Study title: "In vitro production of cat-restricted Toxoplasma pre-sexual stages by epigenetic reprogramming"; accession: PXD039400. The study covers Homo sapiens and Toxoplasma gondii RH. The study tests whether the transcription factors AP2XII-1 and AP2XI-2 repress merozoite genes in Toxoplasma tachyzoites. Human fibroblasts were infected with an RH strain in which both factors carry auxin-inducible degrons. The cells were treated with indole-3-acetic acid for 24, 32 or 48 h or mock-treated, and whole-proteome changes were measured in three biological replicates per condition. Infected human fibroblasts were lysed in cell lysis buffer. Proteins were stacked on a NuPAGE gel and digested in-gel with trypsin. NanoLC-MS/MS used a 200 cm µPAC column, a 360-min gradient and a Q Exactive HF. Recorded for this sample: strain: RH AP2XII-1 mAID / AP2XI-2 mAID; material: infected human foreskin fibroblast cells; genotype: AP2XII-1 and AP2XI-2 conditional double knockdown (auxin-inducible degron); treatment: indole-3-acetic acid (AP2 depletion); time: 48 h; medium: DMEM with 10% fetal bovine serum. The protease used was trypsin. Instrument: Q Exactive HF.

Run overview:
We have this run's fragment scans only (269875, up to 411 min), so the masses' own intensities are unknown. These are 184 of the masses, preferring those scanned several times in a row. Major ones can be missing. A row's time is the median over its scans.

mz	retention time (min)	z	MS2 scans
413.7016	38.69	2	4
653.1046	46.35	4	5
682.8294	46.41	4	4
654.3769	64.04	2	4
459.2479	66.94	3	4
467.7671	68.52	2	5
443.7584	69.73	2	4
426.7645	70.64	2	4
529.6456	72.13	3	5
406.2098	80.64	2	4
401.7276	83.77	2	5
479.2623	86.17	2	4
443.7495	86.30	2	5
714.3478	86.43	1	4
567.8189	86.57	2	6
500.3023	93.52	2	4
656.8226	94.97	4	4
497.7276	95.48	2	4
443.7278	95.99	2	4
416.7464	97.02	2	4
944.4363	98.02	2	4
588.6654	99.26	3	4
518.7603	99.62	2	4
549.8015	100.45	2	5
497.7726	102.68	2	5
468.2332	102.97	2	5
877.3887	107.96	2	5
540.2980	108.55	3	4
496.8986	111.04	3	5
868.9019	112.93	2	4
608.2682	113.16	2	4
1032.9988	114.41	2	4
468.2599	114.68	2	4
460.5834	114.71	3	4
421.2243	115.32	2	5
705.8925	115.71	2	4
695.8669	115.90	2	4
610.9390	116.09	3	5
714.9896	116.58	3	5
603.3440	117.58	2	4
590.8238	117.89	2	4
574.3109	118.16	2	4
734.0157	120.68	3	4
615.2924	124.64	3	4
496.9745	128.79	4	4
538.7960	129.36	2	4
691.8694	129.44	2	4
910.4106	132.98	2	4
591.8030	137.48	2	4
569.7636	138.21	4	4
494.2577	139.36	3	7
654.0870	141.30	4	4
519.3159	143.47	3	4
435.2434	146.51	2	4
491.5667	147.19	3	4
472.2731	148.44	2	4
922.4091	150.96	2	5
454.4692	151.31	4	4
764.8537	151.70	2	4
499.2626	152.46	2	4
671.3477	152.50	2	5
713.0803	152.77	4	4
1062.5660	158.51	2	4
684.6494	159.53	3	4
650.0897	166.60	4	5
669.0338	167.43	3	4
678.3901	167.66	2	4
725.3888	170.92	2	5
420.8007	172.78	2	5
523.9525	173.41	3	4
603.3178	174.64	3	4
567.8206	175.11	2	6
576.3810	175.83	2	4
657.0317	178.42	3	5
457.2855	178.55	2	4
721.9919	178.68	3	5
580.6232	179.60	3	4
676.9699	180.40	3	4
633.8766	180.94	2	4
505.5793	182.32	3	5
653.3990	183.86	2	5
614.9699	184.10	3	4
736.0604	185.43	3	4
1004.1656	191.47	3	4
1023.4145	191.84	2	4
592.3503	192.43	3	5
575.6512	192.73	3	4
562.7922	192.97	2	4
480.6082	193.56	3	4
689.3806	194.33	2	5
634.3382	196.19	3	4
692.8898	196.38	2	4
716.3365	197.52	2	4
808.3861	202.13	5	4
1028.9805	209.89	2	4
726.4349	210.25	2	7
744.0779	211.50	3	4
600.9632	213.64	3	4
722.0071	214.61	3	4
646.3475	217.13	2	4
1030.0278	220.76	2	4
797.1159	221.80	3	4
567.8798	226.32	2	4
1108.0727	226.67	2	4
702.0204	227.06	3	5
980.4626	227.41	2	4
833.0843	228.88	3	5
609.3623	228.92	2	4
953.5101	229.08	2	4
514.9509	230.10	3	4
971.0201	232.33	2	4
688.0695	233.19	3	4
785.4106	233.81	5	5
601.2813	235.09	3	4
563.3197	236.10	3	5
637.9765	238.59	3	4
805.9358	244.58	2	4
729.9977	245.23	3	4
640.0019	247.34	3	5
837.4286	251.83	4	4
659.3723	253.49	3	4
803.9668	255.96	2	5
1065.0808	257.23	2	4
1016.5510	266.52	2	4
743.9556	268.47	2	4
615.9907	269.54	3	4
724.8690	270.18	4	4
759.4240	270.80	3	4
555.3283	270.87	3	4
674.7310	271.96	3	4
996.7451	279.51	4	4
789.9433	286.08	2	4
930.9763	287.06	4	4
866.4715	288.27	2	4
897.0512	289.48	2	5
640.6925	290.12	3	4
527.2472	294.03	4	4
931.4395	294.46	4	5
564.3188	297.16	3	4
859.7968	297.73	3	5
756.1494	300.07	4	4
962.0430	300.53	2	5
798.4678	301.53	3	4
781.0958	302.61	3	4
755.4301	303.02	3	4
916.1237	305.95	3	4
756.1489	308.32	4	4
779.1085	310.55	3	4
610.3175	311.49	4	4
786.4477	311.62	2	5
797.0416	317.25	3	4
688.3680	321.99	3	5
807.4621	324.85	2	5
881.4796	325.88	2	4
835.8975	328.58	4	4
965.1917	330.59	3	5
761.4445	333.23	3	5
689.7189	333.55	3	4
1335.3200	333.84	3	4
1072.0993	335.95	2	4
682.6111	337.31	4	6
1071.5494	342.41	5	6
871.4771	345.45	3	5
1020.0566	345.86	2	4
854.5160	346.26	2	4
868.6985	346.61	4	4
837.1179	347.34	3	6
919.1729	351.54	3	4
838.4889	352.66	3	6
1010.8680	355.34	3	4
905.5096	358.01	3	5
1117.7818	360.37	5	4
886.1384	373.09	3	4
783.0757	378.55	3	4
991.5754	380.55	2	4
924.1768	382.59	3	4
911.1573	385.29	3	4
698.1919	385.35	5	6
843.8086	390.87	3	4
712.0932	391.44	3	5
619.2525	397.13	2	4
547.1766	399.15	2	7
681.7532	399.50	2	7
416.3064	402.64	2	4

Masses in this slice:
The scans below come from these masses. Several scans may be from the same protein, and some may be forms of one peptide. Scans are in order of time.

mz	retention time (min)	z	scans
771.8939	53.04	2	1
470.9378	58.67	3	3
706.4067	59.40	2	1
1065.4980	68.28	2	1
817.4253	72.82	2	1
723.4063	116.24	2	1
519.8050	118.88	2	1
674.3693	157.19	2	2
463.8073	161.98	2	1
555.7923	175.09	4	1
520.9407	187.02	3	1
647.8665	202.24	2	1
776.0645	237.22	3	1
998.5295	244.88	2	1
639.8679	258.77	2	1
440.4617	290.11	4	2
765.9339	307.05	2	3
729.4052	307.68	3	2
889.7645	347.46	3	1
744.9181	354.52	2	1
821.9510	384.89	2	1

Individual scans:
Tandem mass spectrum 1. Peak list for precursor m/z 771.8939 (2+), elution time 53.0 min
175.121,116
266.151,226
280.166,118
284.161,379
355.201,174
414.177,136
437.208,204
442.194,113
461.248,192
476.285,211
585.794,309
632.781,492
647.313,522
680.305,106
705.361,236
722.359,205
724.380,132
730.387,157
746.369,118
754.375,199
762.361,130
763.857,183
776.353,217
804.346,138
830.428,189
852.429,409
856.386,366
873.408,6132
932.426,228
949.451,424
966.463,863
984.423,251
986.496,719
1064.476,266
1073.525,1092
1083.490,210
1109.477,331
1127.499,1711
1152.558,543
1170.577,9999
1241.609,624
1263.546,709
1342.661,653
Peptide call: VTTAPSLPEGEASQR
P(correct): 99%
Other contenders: -
Protein: Uncharacterized protein (TGRH88_025310, A0A7J6K8H3, Toxoplasma gondii)
Fragment matches: {"y(1)": 175.121, "b(3)-H2O": 284.161, "b(4)-H2O": 355.201, "y(8)(2+)": 437.208, "y(4)": 461.248, "y(11)(2+)": 585.794, "y(6)": 647.313, "y(14)(2+)": 722.359, "y(7)": 776.353, "y(8)-NH3": 856.386, "y(8)": 873.408, "y(9)": 986.496, "y(10)": 1073.525, "y(11)-H2O": 1152.558, "y(11)": 1170.577, "y(12)": 1241.609, "y(13)": 1342.661}
Probably co-isolated: FEHC(cam)NFNDVTTR, charge 2, m/z 770.34; its peaks: b(3) 414.177, y(4) 476.285, y(7) 852.429, y(8) 966.463

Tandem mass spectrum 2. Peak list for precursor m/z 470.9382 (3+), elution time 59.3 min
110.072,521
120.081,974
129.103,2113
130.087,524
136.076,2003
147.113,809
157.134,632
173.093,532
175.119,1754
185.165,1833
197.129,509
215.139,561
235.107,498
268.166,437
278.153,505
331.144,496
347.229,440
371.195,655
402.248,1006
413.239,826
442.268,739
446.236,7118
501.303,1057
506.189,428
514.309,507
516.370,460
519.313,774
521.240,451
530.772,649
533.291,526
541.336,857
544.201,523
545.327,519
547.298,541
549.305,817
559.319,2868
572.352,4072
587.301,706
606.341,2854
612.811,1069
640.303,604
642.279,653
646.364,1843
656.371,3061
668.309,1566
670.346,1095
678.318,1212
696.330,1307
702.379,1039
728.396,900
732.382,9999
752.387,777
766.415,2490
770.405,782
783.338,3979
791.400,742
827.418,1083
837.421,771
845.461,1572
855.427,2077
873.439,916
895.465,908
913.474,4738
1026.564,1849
Peptide call: VLTALEQHTSIAK
P(correct): 99%
Other contenders: -
Protein: Uncharacterized protein (TGRH88_025310, A0A7J6K8H3, Toxoplasma gondii)
Fragment matches: {"immonium H": 110.072, "y(1)-H2O": 129.103, "y(1)-NH3": 130.087, "y(1)": 147.113, "a(2)": 185.165, "int. LEQ": 371.195, "y(5)-H2O": 501.303, "y(5)": 519.313, "y(10)(2+)": 549.305, "y(6)": 656.371, "y(7)-H2O": 766.415, "y(8)-H2O": 895.465, "y(8)": 913.474, "y(9)": 1026.564}
Probably co-isolated: VKDVVADQLGVDR, charge 3, m/z 471.93; its peaks: y(1) 175.119, b(4) 442.268, y(4) 446.236, b(5) 541.336, y(5) 559.319, y(8) 873.439

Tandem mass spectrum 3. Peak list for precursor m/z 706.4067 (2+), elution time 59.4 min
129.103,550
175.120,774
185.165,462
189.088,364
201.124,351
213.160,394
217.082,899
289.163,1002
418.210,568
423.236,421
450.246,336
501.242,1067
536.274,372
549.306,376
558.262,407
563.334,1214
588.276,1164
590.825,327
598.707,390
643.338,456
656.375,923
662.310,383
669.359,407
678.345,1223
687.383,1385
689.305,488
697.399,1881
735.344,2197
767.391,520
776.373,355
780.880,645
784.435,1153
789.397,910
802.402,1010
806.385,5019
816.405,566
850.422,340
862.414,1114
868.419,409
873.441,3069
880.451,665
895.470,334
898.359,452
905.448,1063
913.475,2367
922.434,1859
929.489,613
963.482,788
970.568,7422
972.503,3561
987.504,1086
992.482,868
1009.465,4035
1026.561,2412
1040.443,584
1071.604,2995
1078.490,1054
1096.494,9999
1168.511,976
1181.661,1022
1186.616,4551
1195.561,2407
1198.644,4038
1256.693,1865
Peptide call: VLTALEQHTSIAK isolated at M+1
P(correct): 99%
Other contenders: -
Protein: Uncharacterized protein (TGRH88_025310, A0A7J6K8H3, Toxoplasma gondii)
Fragment matches: {"y(1)-H2O": 129.103, "a(2)": 185.165, "y(2)-NH3": 201.124, "b(2)": 213.160, "y(10)(2+)": 549.306, "y(11)-H2O(2+)": 590.825, "y(6)": 656.375, "y(7)": 784.435, "y(8)-H2O": 895.470, "y(8)": 913.475, "y(9)": 1026.561, "y(11)": 1198.644}

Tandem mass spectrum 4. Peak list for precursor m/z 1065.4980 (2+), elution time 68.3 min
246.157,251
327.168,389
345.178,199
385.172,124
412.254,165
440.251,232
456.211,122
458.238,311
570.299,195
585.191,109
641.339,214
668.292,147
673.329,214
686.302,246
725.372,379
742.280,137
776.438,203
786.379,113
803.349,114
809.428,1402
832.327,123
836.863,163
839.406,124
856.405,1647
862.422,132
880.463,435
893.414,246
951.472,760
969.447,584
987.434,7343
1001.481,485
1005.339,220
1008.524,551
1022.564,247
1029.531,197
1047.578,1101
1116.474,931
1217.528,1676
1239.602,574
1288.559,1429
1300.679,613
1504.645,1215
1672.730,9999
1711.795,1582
Peptide call: SGLSLPASEATEPGC(cam)SQPDAR
P(correct): 99%
Other contenders: -
Protein: Uncharacterized protein (TGRH88_025310, A0A7J6K8H3, Toxoplasma gondii)
Fragment matches: {"y(2)": 246.157, "b(4)-H2O": 327.168, "b(4)": 345.178, "int. PASE": 385.172, "b(5)-H2O": 440.251, "int. PASEA": 456.211, "y(4)": 458.238, "y(6)": 673.329, "y(16)(2+)": 836.863, "y(17)(2+)": 893.414, "y(9)": 987.434, "y(10)": 1116.474, "y(11)": 1217.528, "y(12)": 1288.559, "y(14)": 1504.645, "b(17)": 1672.730}

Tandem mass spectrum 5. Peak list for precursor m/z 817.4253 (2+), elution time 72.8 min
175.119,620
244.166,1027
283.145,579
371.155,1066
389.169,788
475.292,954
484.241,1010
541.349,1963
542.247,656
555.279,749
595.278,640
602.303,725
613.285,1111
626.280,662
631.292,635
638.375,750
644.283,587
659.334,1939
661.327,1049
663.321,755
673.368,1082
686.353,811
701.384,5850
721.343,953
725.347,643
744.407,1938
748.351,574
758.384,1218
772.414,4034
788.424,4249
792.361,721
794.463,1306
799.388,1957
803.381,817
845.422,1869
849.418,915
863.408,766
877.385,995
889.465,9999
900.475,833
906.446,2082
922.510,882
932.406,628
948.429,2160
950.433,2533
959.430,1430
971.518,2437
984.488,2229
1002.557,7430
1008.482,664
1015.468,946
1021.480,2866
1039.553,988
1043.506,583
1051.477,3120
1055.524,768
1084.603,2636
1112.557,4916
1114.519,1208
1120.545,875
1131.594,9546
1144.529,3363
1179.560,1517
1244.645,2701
Peptide call: ASETLEITSPEASAVK isolated at M+1
P(correct): 99%
Other contenders: -
Protein: Uncharacterized protein (TGRH88_025310, A0A7J6K8H3, Toxoplasma gondii)
Fragment matches: {"b(4)-H2O": 371.155, "b(4)": 389.169, "y(5)": 475.292, "b(5)-H2O": 484.241, "int. PEASAV": 555.279, "b(6)-H2O": 613.285, "b(6)": 631.292, "y(13)(2+)": 673.368, "y(7)": 701.384, "y(8)": 788.424, "b(8)": 845.422, "y(9)": 889.465, "y(10)": 1002.557, "y(11)": 1131.594}

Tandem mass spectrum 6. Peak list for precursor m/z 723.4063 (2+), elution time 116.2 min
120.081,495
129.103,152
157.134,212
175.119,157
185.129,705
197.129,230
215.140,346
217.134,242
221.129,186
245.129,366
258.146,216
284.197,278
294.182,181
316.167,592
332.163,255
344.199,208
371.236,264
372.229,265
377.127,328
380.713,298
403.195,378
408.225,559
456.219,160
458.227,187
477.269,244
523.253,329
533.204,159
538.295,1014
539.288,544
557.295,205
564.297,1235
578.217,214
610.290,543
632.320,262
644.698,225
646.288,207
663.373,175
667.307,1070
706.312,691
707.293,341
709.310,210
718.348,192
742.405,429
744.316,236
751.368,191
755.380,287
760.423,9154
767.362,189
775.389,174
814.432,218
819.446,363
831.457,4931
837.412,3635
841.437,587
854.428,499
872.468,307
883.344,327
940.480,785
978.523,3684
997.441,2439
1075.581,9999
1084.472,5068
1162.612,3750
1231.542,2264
Peptide call: LAVSPFAPVSSSVGK
P(correct): 99%
Other contenders: -
Protein: Uncharacterized protein (TGRH88_025310, A0A7J6K8H3, Toxoplasma gondii)
Fragment matches: {"immonium F": 120.081, "y(1)-H2O": 129.103, "a(2)": 157.134, "b(2)": 185.129, "int. PV": 197.129, "int. PF-CO": 217.134, "int. PF": 245.129, "int. AVS": 258.146, "b(3)": 284.197, "int. PFA": 316.167, "int. SPF": 332.163, "b(4)": 371.236, "y(4)-H2O": 372.229, "y(8)(2+)": 380.713, "int. PVSSS": 458.227, "y(5)": 477.269, "y(11)(2+)": 538.295, "int. PVSSSV": 557.295, "y(6)": 564.297, "y(7)": 663.373, "y(8)-H2O": 742.405, "y(8)": 760.423, "y(9)-NH3": 814.432, "y(9)": 831.457, "y(10)": 978.523, "y(11)": 1075.581, "y(12)": 1162.612}

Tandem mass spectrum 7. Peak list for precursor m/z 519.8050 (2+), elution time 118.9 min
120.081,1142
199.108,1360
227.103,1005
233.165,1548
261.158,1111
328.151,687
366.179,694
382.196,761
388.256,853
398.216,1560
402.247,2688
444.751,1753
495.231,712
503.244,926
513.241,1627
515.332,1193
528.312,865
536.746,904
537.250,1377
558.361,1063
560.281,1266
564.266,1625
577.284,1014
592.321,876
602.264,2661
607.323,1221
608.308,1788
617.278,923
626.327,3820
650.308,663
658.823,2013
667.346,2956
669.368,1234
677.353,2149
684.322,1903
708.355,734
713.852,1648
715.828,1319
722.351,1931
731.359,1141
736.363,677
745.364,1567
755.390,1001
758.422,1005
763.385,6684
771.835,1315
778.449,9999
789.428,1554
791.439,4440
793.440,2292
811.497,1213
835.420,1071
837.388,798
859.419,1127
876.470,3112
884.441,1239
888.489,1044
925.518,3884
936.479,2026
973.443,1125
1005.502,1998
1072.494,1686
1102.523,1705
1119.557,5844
Peptide call: LFGYAVLQK
P(correct): 99%
Other contenders: -
Protein: Uncharacterized protein (TGRH88_025310, A0A7J6K8H3, Toxoplasma gondii)
Fragment matches: {"immonium F": 120.081, "a(2)": 233.165, "b(2)": 261.158, "y(3)": 388.256, "y(5)": 558.361, "y(7)": 778.449, "y(8)": 925.518}

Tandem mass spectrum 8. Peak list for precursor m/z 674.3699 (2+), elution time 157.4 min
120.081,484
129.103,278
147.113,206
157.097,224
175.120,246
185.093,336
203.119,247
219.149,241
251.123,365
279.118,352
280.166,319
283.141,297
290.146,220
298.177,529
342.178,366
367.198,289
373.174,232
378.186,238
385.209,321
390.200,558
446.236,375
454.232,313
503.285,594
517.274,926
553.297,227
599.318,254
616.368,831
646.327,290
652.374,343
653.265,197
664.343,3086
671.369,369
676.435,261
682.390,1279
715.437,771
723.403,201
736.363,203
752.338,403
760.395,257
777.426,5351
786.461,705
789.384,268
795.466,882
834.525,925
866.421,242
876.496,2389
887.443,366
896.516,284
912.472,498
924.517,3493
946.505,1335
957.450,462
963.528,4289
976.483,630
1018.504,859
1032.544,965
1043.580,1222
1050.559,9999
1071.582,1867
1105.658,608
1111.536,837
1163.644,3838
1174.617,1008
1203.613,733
Peptide call: SPLSSVLFASPSR
P(correct): 99%
Other contenders: -
Protein: Uncharacterized protein (TGRH88_025310, A0A7J6K8H3, Toxoplasma gondii)
Fragment matches: {"immonium F": 120.081, "a(2)": 157.097, "y(1)": 175.120, "b(2)": 185.093, "b(3)-H2O": 280.166, "b(3)": 298.177, "y(3)-NH3": 342.178, "b(4)-H2O": 367.198, "b(4)": 385.209, "y(4)": 446.236, "b(5)-H2O": 454.232, "y(5)": 517.274, "b(6)-H2O": 553.297, "y(6)-H2O": 646.327, "y(6)": 664.343, "y(7)-NH3": 760.395, "y(7)": 777.426, "y(8)": 876.496, "y(9)-NH3": 946.505, "y(9)": 963.528, "y(10)-H2O": 1032.544, "y(10)": 1050.559, "y(11)": 1163.644}

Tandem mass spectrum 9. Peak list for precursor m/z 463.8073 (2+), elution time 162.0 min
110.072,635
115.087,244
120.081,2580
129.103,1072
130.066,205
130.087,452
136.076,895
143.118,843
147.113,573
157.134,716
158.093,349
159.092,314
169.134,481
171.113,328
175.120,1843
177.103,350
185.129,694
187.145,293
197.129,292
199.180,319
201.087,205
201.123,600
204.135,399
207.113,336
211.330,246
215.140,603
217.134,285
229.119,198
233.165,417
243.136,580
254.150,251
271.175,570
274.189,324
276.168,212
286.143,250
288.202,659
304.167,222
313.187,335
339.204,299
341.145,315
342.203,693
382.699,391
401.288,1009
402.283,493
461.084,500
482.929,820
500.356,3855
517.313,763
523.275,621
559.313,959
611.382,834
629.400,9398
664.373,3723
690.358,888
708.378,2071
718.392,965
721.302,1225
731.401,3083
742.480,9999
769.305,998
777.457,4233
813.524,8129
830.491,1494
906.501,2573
Peptide call: LAIEVLIR
P(correct): 99%
Other contenders: -
Protein: Uncharacterized protein (TGRH88_025310, A0A7J6K8H3, Toxoplasma gondii)
Fragment matches: {"a(2)": 157.134, "y(1)-NH3": 158.093, "y(1)": 175.120, "b(2)": 185.129, "int. EV-CO": 201.123, "int. IE-CO": 215.140, "int. EV": 229.119, "int. IE": 243.136, "y(2)-NH3": 271.175, "y(2)": 288.202, "int. IEV": 342.203, "y(3)": 401.288, "y(4)": 500.356, "y(5)": 629.400, "y(6)": 742.480, "y(7)": 813.524}

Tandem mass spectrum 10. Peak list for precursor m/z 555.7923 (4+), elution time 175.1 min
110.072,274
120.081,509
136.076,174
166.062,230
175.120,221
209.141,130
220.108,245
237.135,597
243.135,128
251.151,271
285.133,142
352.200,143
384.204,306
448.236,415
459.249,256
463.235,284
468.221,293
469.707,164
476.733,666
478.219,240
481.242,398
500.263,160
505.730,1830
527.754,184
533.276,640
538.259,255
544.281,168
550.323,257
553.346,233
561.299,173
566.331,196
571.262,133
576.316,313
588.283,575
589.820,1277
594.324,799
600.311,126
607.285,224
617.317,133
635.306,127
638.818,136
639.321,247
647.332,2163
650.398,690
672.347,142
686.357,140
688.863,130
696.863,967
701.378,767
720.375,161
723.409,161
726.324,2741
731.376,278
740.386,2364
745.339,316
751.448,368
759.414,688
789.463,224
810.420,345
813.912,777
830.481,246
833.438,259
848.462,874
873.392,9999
Peptide call: HLETLFSVDLLHEEERPR
P(correct): 99%
Other contenders: -
Protein: Uncharacterized protein (TGRH88_025310, A0A7J6K8H3, Toxoplasma gondii)
Fragment matches: {"immonium H": 110.072, "immonium F": 120.081, "y(1)": 175.120, "b(2)": 251.151, "a(3)": 352.200, "b(4)-H2O": 463.235, "y(7)-NH3(2+)": 468.221, "y(7)(2+)": 476.733, "b(4)": 481.242, "y(8)(2+)": 533.276, "a(5)": 566.331, "b(5)-H2O": 576.316, "y(9)(2+)": 589.820, "b(5)": 594.324, "y(10)-NH3(2+)": 638.818, "y(10)(2+)": 647.332, "y(5)": 686.357, "y(11)(2+)": 696.863, "y(12)-H2O(2+)": 731.376, "y(12)(2+)": 740.386, "b(7)-H2O": 810.420, "y(13)(2+)": 813.912}

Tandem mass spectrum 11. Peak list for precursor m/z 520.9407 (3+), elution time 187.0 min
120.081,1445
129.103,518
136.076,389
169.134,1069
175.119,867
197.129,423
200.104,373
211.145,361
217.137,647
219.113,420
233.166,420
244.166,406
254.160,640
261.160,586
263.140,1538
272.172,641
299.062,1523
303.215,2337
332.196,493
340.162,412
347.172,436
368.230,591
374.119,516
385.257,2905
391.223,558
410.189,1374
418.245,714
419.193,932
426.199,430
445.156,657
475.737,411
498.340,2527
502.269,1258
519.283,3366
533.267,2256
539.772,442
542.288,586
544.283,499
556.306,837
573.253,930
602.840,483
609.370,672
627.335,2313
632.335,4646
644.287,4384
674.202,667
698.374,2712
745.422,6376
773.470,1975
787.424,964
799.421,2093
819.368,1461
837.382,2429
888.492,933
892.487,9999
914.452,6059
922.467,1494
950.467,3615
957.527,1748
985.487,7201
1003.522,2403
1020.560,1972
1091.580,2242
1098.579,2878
Peptide call: LMAFLADTAAFHPR
P(correct): 99%
Other contenders: -
Protein: Uncharacterized protein (TGRH88_025310, A0A7J6K8H3, Toxoplasma gondii)
Fragment matches: {"immonium F": 120.081, "y(1)": 175.119, "a(2)": 217.137, "y(2)": 272.172, "int. AFL": 332.196, "y(4)": 556.306, "y(5)": 627.335, "y(6)": 698.374, "y(7)": 799.421, "y(8)": 914.452, "y(9)": 985.487, "y(10)": 1098.579}
Probably co-isolated: RPHQC(cam)GTIQLDFQLPIR, charge 4, m/z 520.53; its peaks: b(2) 254.160, y(3) 385.257, b(3) 391.223, y(4) 498.340, b(4) 519.283, y(6) 773.470, b(7) 837.382, y(7) 888.492, b(8) 950.467

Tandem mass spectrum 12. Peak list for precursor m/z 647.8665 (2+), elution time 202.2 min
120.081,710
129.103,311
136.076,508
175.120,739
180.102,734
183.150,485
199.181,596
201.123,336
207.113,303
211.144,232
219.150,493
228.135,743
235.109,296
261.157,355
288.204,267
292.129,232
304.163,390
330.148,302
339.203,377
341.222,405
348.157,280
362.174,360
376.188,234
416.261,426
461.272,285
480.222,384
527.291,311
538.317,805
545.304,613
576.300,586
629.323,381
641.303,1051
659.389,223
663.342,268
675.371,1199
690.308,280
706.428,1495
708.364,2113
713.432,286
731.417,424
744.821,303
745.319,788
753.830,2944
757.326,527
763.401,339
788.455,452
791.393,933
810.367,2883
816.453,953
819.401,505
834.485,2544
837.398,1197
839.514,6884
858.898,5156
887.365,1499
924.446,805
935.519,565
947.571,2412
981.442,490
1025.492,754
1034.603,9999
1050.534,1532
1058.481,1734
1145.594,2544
Peptide call: LM(ox)SLQSFLLAR
P(correct): 99%
Other contenders: -
Protein: Uncharacterized protein (TGRH88_025310, A0A7J6K8H3, Toxoplasma gondii)
Fragment matches: {"immonium F": 120.081, "y(1)": 175.120, "b(3)-H2O": 330.148, "b(3)": 348.157, "y(6)": 706.428, "y(7)": 834.485, "y(8)": 947.571, "y(9)": 1034.603}

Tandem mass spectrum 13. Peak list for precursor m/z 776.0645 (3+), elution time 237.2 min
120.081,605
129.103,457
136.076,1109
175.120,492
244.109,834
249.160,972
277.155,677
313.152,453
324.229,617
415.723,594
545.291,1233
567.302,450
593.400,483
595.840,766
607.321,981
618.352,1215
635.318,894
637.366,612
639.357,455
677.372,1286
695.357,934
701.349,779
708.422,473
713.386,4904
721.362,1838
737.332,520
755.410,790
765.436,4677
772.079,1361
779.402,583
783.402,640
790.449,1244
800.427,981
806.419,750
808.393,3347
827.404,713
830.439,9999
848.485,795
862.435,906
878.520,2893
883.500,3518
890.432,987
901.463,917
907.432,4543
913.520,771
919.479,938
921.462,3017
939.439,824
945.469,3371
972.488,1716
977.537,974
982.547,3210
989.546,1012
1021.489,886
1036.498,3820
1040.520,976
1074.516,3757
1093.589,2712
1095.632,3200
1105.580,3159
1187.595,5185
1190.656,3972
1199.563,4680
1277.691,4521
Peptide call: GWVQQQLAEVLEDPDSVKER
P(correct): 90%
Other contenders: -
Protein: Uncharacterized protein (TGRH88_025310, A0A7J6K8H3, Toxoplasma gondii)
Fragment matches: {"y(1)": 175.120, "b(2)": 244.109, "y(7)(2+)": 415.723, "y(5)": 618.352, "y(11)-NH3(2+)": 635.318, "y(14)(2+)": 800.427, "y(7)": 830.439, "y(16)-H2O(2+)": 919.479, "y(8)": 945.469, "b(9)": 1040.520, "y(9)": 1074.516, "y(10)": 1187.595}

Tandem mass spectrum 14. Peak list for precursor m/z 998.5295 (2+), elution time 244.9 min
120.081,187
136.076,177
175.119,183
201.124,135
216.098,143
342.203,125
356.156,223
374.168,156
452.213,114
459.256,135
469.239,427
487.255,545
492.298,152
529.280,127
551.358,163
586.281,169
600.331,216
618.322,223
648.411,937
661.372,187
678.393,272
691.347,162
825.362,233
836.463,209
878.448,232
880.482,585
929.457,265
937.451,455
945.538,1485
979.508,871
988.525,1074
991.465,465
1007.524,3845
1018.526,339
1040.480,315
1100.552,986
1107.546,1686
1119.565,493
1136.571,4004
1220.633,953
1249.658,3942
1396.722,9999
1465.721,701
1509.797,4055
Peptide call: SASQLIFLEGNSASVGFLR
P(correct): 99%
Other contenders: -
Protein: Uncharacterized protein (TGRH88_025310, A0A7J6K8H3, Toxoplasma gondii)
Fragment matches: {"immonium F": 120.081, "y(1)": 175.119, "int. SQ": 216.098, "b(4)-H2O": 356.156, "b(4)": 374.168, "a(5)": 459.256, "b(5)-H2O": 469.239, "b(5)": 487.255, "y(4)": 492.298, "b(6)": 600.331, "y(6)-NH3": 661.372, "y(6)": 678.393, "y(8)": 836.463, "y(10)": 1007.524, "y(11)": 1136.571, "y(12)": 1249.658, "y(13)": 1396.722, "y(14)": 1509.797}

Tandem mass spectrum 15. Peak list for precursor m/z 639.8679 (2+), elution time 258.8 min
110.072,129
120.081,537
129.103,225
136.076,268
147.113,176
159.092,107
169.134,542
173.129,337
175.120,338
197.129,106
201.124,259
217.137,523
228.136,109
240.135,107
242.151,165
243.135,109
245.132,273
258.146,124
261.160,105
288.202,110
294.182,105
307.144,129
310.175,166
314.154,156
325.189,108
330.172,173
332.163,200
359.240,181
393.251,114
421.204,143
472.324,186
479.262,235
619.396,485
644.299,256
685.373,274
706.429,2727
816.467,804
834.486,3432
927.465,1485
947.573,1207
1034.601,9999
Against scan 12, the neutral mass is about 16.00 Da lighter. The peaks in common include scan 12's y(1), y(6), y(7), y(8) and y(9). Moved by the same mass: scan 12's b(3) to 332.163.
Peptide call: LMSLQSFLLAR
P(correct): 99%
Other contenders: -
Protein: Uncharacterized protein (TGRH88_025310, A0A7J6K8H3, Toxoplasma gondii)
Fragment matches: {"immonium F": 120.081, "int. SL-CO": 173.129, "y(1)": 175.120, "int. SL": 201.124, "a(2)": 217.137, "int. LQ": 242.151, "b(2)": 245.132, "int. FL": 261.160, "b(3)-H2O": 314.154, "b(3)": 332.163, "y(3)": 359.240, "y(4)": 472.324, "y(5)": 619.396, "y(6)": 706.429, "y(7)-H2O": 816.467, "y(7)": 834.486, "y(8)": 947.573, "y(9)": 1034.601}

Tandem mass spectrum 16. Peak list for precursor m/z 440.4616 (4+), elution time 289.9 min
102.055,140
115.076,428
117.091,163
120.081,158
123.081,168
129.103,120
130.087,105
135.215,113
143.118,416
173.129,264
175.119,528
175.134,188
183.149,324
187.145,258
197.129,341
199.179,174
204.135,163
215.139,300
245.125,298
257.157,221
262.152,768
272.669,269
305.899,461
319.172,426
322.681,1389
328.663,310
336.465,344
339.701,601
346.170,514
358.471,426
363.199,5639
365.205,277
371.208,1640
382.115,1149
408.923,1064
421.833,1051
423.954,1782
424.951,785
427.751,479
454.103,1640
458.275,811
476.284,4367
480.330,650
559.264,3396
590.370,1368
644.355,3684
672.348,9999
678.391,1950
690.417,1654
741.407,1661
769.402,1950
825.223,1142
Peptide call: AMAREAGEDSVDHKSR
P(correct): 55%
Other contenders: something unlisted (45%)
Protein: a variant or close relative of Uncharacterized protein (TGRH88_025310, A0A7J6K8H3, Toxoplasma gondii), if the peptide is right
Fragment matches: {"immonium E": 102.055, "y(1)": 175.119, "y(2)-NH3": 245.125, "y(2)": 262.152, "y(6)(2+)": 371.208, "b(5)": 559.264, "y(6)": 741.407}

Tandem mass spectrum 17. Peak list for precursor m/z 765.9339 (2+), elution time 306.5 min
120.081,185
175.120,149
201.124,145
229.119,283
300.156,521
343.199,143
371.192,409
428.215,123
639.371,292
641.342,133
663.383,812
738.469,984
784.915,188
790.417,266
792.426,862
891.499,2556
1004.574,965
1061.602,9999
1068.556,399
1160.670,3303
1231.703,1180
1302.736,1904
Peptide call: VEAAVGIVEFLVER
P(correct): 99%
Other contenders: -
Protein: Uncharacterized protein (TGRH88_025310, A0A7J6K8H3, Toxoplasma gondii)
Fragment matches: {"immonium F": 120.081, "y(1)": 175.120, "a(2)": 201.124, "b(2)": 229.119, "b(3)": 300.156, "a(4)": 343.199, "b(4)": 371.192, "y(5)": 663.383, "y(6)": 792.426, "y(7)": 891.499, "y(8)": 1004.574, "y(9)": 1061.602, "y(10)": 1160.670, "y(11)": 1231.703, "y(12)": 1302.736}

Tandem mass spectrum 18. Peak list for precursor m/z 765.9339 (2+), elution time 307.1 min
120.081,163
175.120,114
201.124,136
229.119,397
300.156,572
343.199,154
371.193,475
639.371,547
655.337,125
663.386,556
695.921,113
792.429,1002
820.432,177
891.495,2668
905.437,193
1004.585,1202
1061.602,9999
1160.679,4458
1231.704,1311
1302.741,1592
Same precursor as scan 17. Recurring here: that scan's y(5), y(6), y(7), y(8), y(9), y(10), y(11) and y(12).
Peptide call: VEAAVGIVEFLVER
P(correct): 99%
Other contenders: -
Protein: Uncharacterized protein (TGRH88_025310, A0A7J6K8H3, Toxoplasma gondii)
Fragment matches: {"immonium F": 120.081, "y(1)": 175.120, "a(2)": 201.124, "b(2)": 229.119, "b(3)": 300.156, "a(4)": 343.199, "b(4)": 371.193, "y(5)": 663.386, "y(6)": 792.429, "y(7)": 891.495, "y(8)": 1004.585, "y(9)": 1061.602, "y(10)": 1160.679, "y(11)": 1231.704, "y(12)": 1302.741}

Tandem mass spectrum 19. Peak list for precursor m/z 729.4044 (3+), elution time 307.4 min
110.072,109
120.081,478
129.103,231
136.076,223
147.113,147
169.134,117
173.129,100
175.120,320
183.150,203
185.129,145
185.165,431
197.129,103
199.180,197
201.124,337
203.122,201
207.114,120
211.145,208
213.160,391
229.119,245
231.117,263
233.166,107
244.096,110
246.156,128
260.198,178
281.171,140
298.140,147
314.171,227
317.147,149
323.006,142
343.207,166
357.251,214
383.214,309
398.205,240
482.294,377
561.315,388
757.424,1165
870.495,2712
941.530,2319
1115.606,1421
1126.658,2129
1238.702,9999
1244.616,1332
Peptide call: IVVDLSSFSPSIALQFVHAR
P(correct): 90%
Other contenders: -
Protein: Uncharacterized protein (TGRH88_025310, A0A7J6K8H3, Toxoplasma gondii)
Fragment matches: {"immonium H": 110.072, "immonium F": 120.081, "int. LS-CO": 173.129, "y(1)": 175.120, "int. IA": 185.129, "a(2)": 185.165, "int. LS": 201.124, "b(2)": 213.160, "int. DL": 229.119, "y(2)": 246.156, "int. VVD": 314.171, "y(3)": 383.214, "int. PSIAL": 482.294, "y(6)": 757.424, "y(7)": 870.495, "y(8)": 941.530, "y(11)": 1238.702}

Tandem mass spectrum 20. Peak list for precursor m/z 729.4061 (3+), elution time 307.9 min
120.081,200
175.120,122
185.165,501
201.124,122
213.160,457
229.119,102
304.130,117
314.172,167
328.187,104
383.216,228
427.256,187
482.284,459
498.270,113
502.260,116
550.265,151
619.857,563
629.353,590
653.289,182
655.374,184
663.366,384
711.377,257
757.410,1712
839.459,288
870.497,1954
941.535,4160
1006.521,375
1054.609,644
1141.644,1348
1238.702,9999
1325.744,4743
The same precursor as scan 19. The peaks in common include scan 19's b(2), y(1), y(3), y(6), y(7), y(8) and y(11).
Peptide call: IVVDLSSFSPSIALQFVHAR
P(correct): 99%
Other contenders: -
Protein: Uncharacterized protein (TGRH88_025310, A0A7J6K8H3, Toxoplasma gondii)
Fragment matches: {"immonium F": 120.081, "y(1)": 175.120, "a(2)": 185.165, "int. LS": 201.124, "b(2)": 213.160, "int. DL": 229.119, "int. VVD": 314.172, "int. VDL": 328.187, "y(3)": 383.216, "b(4)": 427.256, "y(4)": 482.284, "y(11)(2+)": 619.857, "y(5)": 629.353, "y(12)(2+)": 663.366, "y(6)": 757.410, "y(7)": 870.497, "y(8)": 941.535, "y(9)": 1054.609, "y(10)": 1141.644, "y(11)": 1238.702, "y(12)": 1325.744}

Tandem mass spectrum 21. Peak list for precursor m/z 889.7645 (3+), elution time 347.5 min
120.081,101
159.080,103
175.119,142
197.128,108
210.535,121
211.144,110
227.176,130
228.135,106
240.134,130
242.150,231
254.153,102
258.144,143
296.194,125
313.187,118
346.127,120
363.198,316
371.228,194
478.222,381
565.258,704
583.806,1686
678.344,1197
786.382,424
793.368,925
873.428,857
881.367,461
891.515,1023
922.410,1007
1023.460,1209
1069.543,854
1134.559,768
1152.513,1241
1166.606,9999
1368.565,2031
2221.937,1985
Peptide call: GSLLVAGLAVASEMSEETEDLSDSTR
P(correct): 90%
Other contenders: -
Protein: Uncharacterized protein (TGRH88_025310, A0A7J6K8H3, Toxoplasma gondii)
Fragment matches: {"y(1)": 175.119, "int. VAG": 228.135, "b(3)-H2O": 240.134, "int. AGL": 242.150, "b(3)": 258.144, "int. AGLA": 313.187, "y(3)": 363.198, "b(4)": 371.228, "y(4)": 478.222, "y(5)": 565.258, "y(6)": 678.344, "y(7)": 793.368, "y(8)": 922.410, "y(9)": 1023.460, "y(10)": 1152.513, "y(12)": 1368.565}

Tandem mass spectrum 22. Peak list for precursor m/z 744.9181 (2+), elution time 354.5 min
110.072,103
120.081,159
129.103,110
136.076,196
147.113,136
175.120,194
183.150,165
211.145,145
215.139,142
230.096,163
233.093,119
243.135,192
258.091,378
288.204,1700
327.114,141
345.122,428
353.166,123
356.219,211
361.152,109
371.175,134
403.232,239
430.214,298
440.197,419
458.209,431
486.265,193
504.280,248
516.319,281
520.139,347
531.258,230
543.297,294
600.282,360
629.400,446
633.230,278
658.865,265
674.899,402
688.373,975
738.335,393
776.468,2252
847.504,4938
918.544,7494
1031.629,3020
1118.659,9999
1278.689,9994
Peptide call: LPC(cam)SLAAFLLDLR
P(correct): 99%
Other contenders: -
Protein: Uncharacterized protein (TGRH88_025310, A0A7J6K8H3, Toxoplasma gondii)
Fragment matches: {"immonium F": 120.081, "y(1)": 175.120, "a(2)": 183.150, "b(2)": 211.145, "int. PC(cam)-CO": 230.096, "int. PC(cam)": 258.091, "y(2)": 288.204, "int. PC(cam)S-H2O": 327.114, "int. PC(cam)S": 345.122, "b(3)-H2O": 353.166, "int. C(cam)SL": 361.152, "b(3)": 371.175, "y(3)": 403.232, "a(4)": 430.214, "b(4)-H2O": 440.197, "b(4)": 458.209, "y(4)": 516.319, "int. PC(cam)SLAA": 600.282, "y(5)": 629.400, "y(12)(2+)": 688.373, "y(6)": 776.468, "y(7)": 847.504, "y(8)": 918.544, "y(9)": 1031.629, "y(10)": 1118.659, "y(11)": 1278.689}

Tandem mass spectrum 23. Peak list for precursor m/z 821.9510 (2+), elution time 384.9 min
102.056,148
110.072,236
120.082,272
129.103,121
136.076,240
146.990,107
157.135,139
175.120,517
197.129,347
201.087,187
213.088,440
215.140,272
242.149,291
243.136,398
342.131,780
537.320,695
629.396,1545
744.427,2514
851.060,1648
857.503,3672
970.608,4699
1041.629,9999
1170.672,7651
Peptide call: ETELEALLDIVLER
P(correct): 99%
Other contenders: -
Protein: Uncharacterized protein (TGRH88_025310, A0A7J6K8H3, Toxoplasma gondii)
Fragment matches: {"a(1)": 102.056, "y(1)": 175.120, "int. EA": 201.087, "b(2)-H2O": 213.088, "b(3)-H2O": 342.131, "y(5)": 629.396, "y(6)": 744.427, "y(7)": 857.503, "y(8)": 970.608, "y(9)": 1041.629, "y(10)": 1170.672}

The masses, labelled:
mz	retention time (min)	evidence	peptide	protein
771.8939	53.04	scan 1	VTTAPSLPEGEASQR	Uncharacterized protein (A0A7J6K8H3)
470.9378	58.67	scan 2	VLTALEQHTSIAK	Uncharacterized protein (A0A7J6K8H3)
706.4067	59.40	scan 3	VLTALEQHTSIAK isolated at M+1	Uncharacterized protein (A0A7J6K8H3)
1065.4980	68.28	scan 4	SGLSLPASEATEPGC(cam)SQPDAR	Uncharacterized protein (A0A7J6K8H3)
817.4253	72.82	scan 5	ASETLEITSPEASAVK isolated at M+1	Uncharacterized protein (A0A7J6K8H3)
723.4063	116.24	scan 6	LAVSPFAPVSSSVGK	Uncharacterized protein (A0A7J6K8H3)
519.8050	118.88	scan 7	LFGYAVLQK	Uncharacterized protein (A0A7J6K8H3)
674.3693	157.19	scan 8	SPLSSVLFASPSR	Uncharacterized protein (A0A7J6K8H3)
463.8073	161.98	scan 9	LAIEVLIR	Uncharacterized protein (A0A7J6K8H3)
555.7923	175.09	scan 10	HLETLFSVDLLHEEERPR	Uncharacterized protein (A0A7J6K8H3)
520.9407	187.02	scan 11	LMAFLADTAAFHPR	Uncharacterized protein (A0A7J6K8H3)
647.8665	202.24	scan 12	LM(ox)SLQSFLLAR	Uncharacterized protein (A0A7J6K8H3)
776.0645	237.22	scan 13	GWVQQQLAEVLEDPDSVKER	Uncharacterized protein (A0A7J6K8H3)
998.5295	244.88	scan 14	SASQLIFLEGNSASVGFLR	Uncharacterized protein (A0A7J6K8H3)
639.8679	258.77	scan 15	LMSLQSFLLAR	Uncharacterized protein (A0A7J6K8H3)
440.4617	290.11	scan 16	AMAREAGEDSVDHKSR (uncertain)	a variant or close relative of Uncharacterized protein (A0A7J6K8H3), if the peptide is right
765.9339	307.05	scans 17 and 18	VEAAVGIVEFLVER	Uncharacterized protein (A0A7J6K8H3)
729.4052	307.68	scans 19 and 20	IVVDLSSFSPSIALQFVHAR	Uncharacterized protein (A0A7J6K8H3)
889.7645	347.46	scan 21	GSLLVAGLAVASEMSEETEDLSDSTR	Uncharacterized protein (A0A7J6K8H3)
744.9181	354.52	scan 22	LPC(cam)SLAAFLLDLR	Uncharacterized protein (A0A7J6K8H3)
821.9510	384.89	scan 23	ETELEALLDIVLER	Uncharacterized protein (A0A7J6K8H3)

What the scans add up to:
- Scans 1, 2, 3, 4, 5, 6, 7, 8, 9, 10, 11, 12, 13, 14, 15, 17, 18, 19, 20, 21, 22 and 23: 18 peptides of Uncharacterized protein (TGRH88_025310, A0A7J6K8H3, Toxoplasma gondii). These scans cover residues 23-36, 44-64, 149-161, 175-183, 224-243, 252-266, 280-292, 308-339, 413-420, 526-540, 580-599, 762-774, 821-831, 929-954, 1002-1017, 1188-1206 and 1222-1235 of its 2072 residues. Scan 16 may belong here too.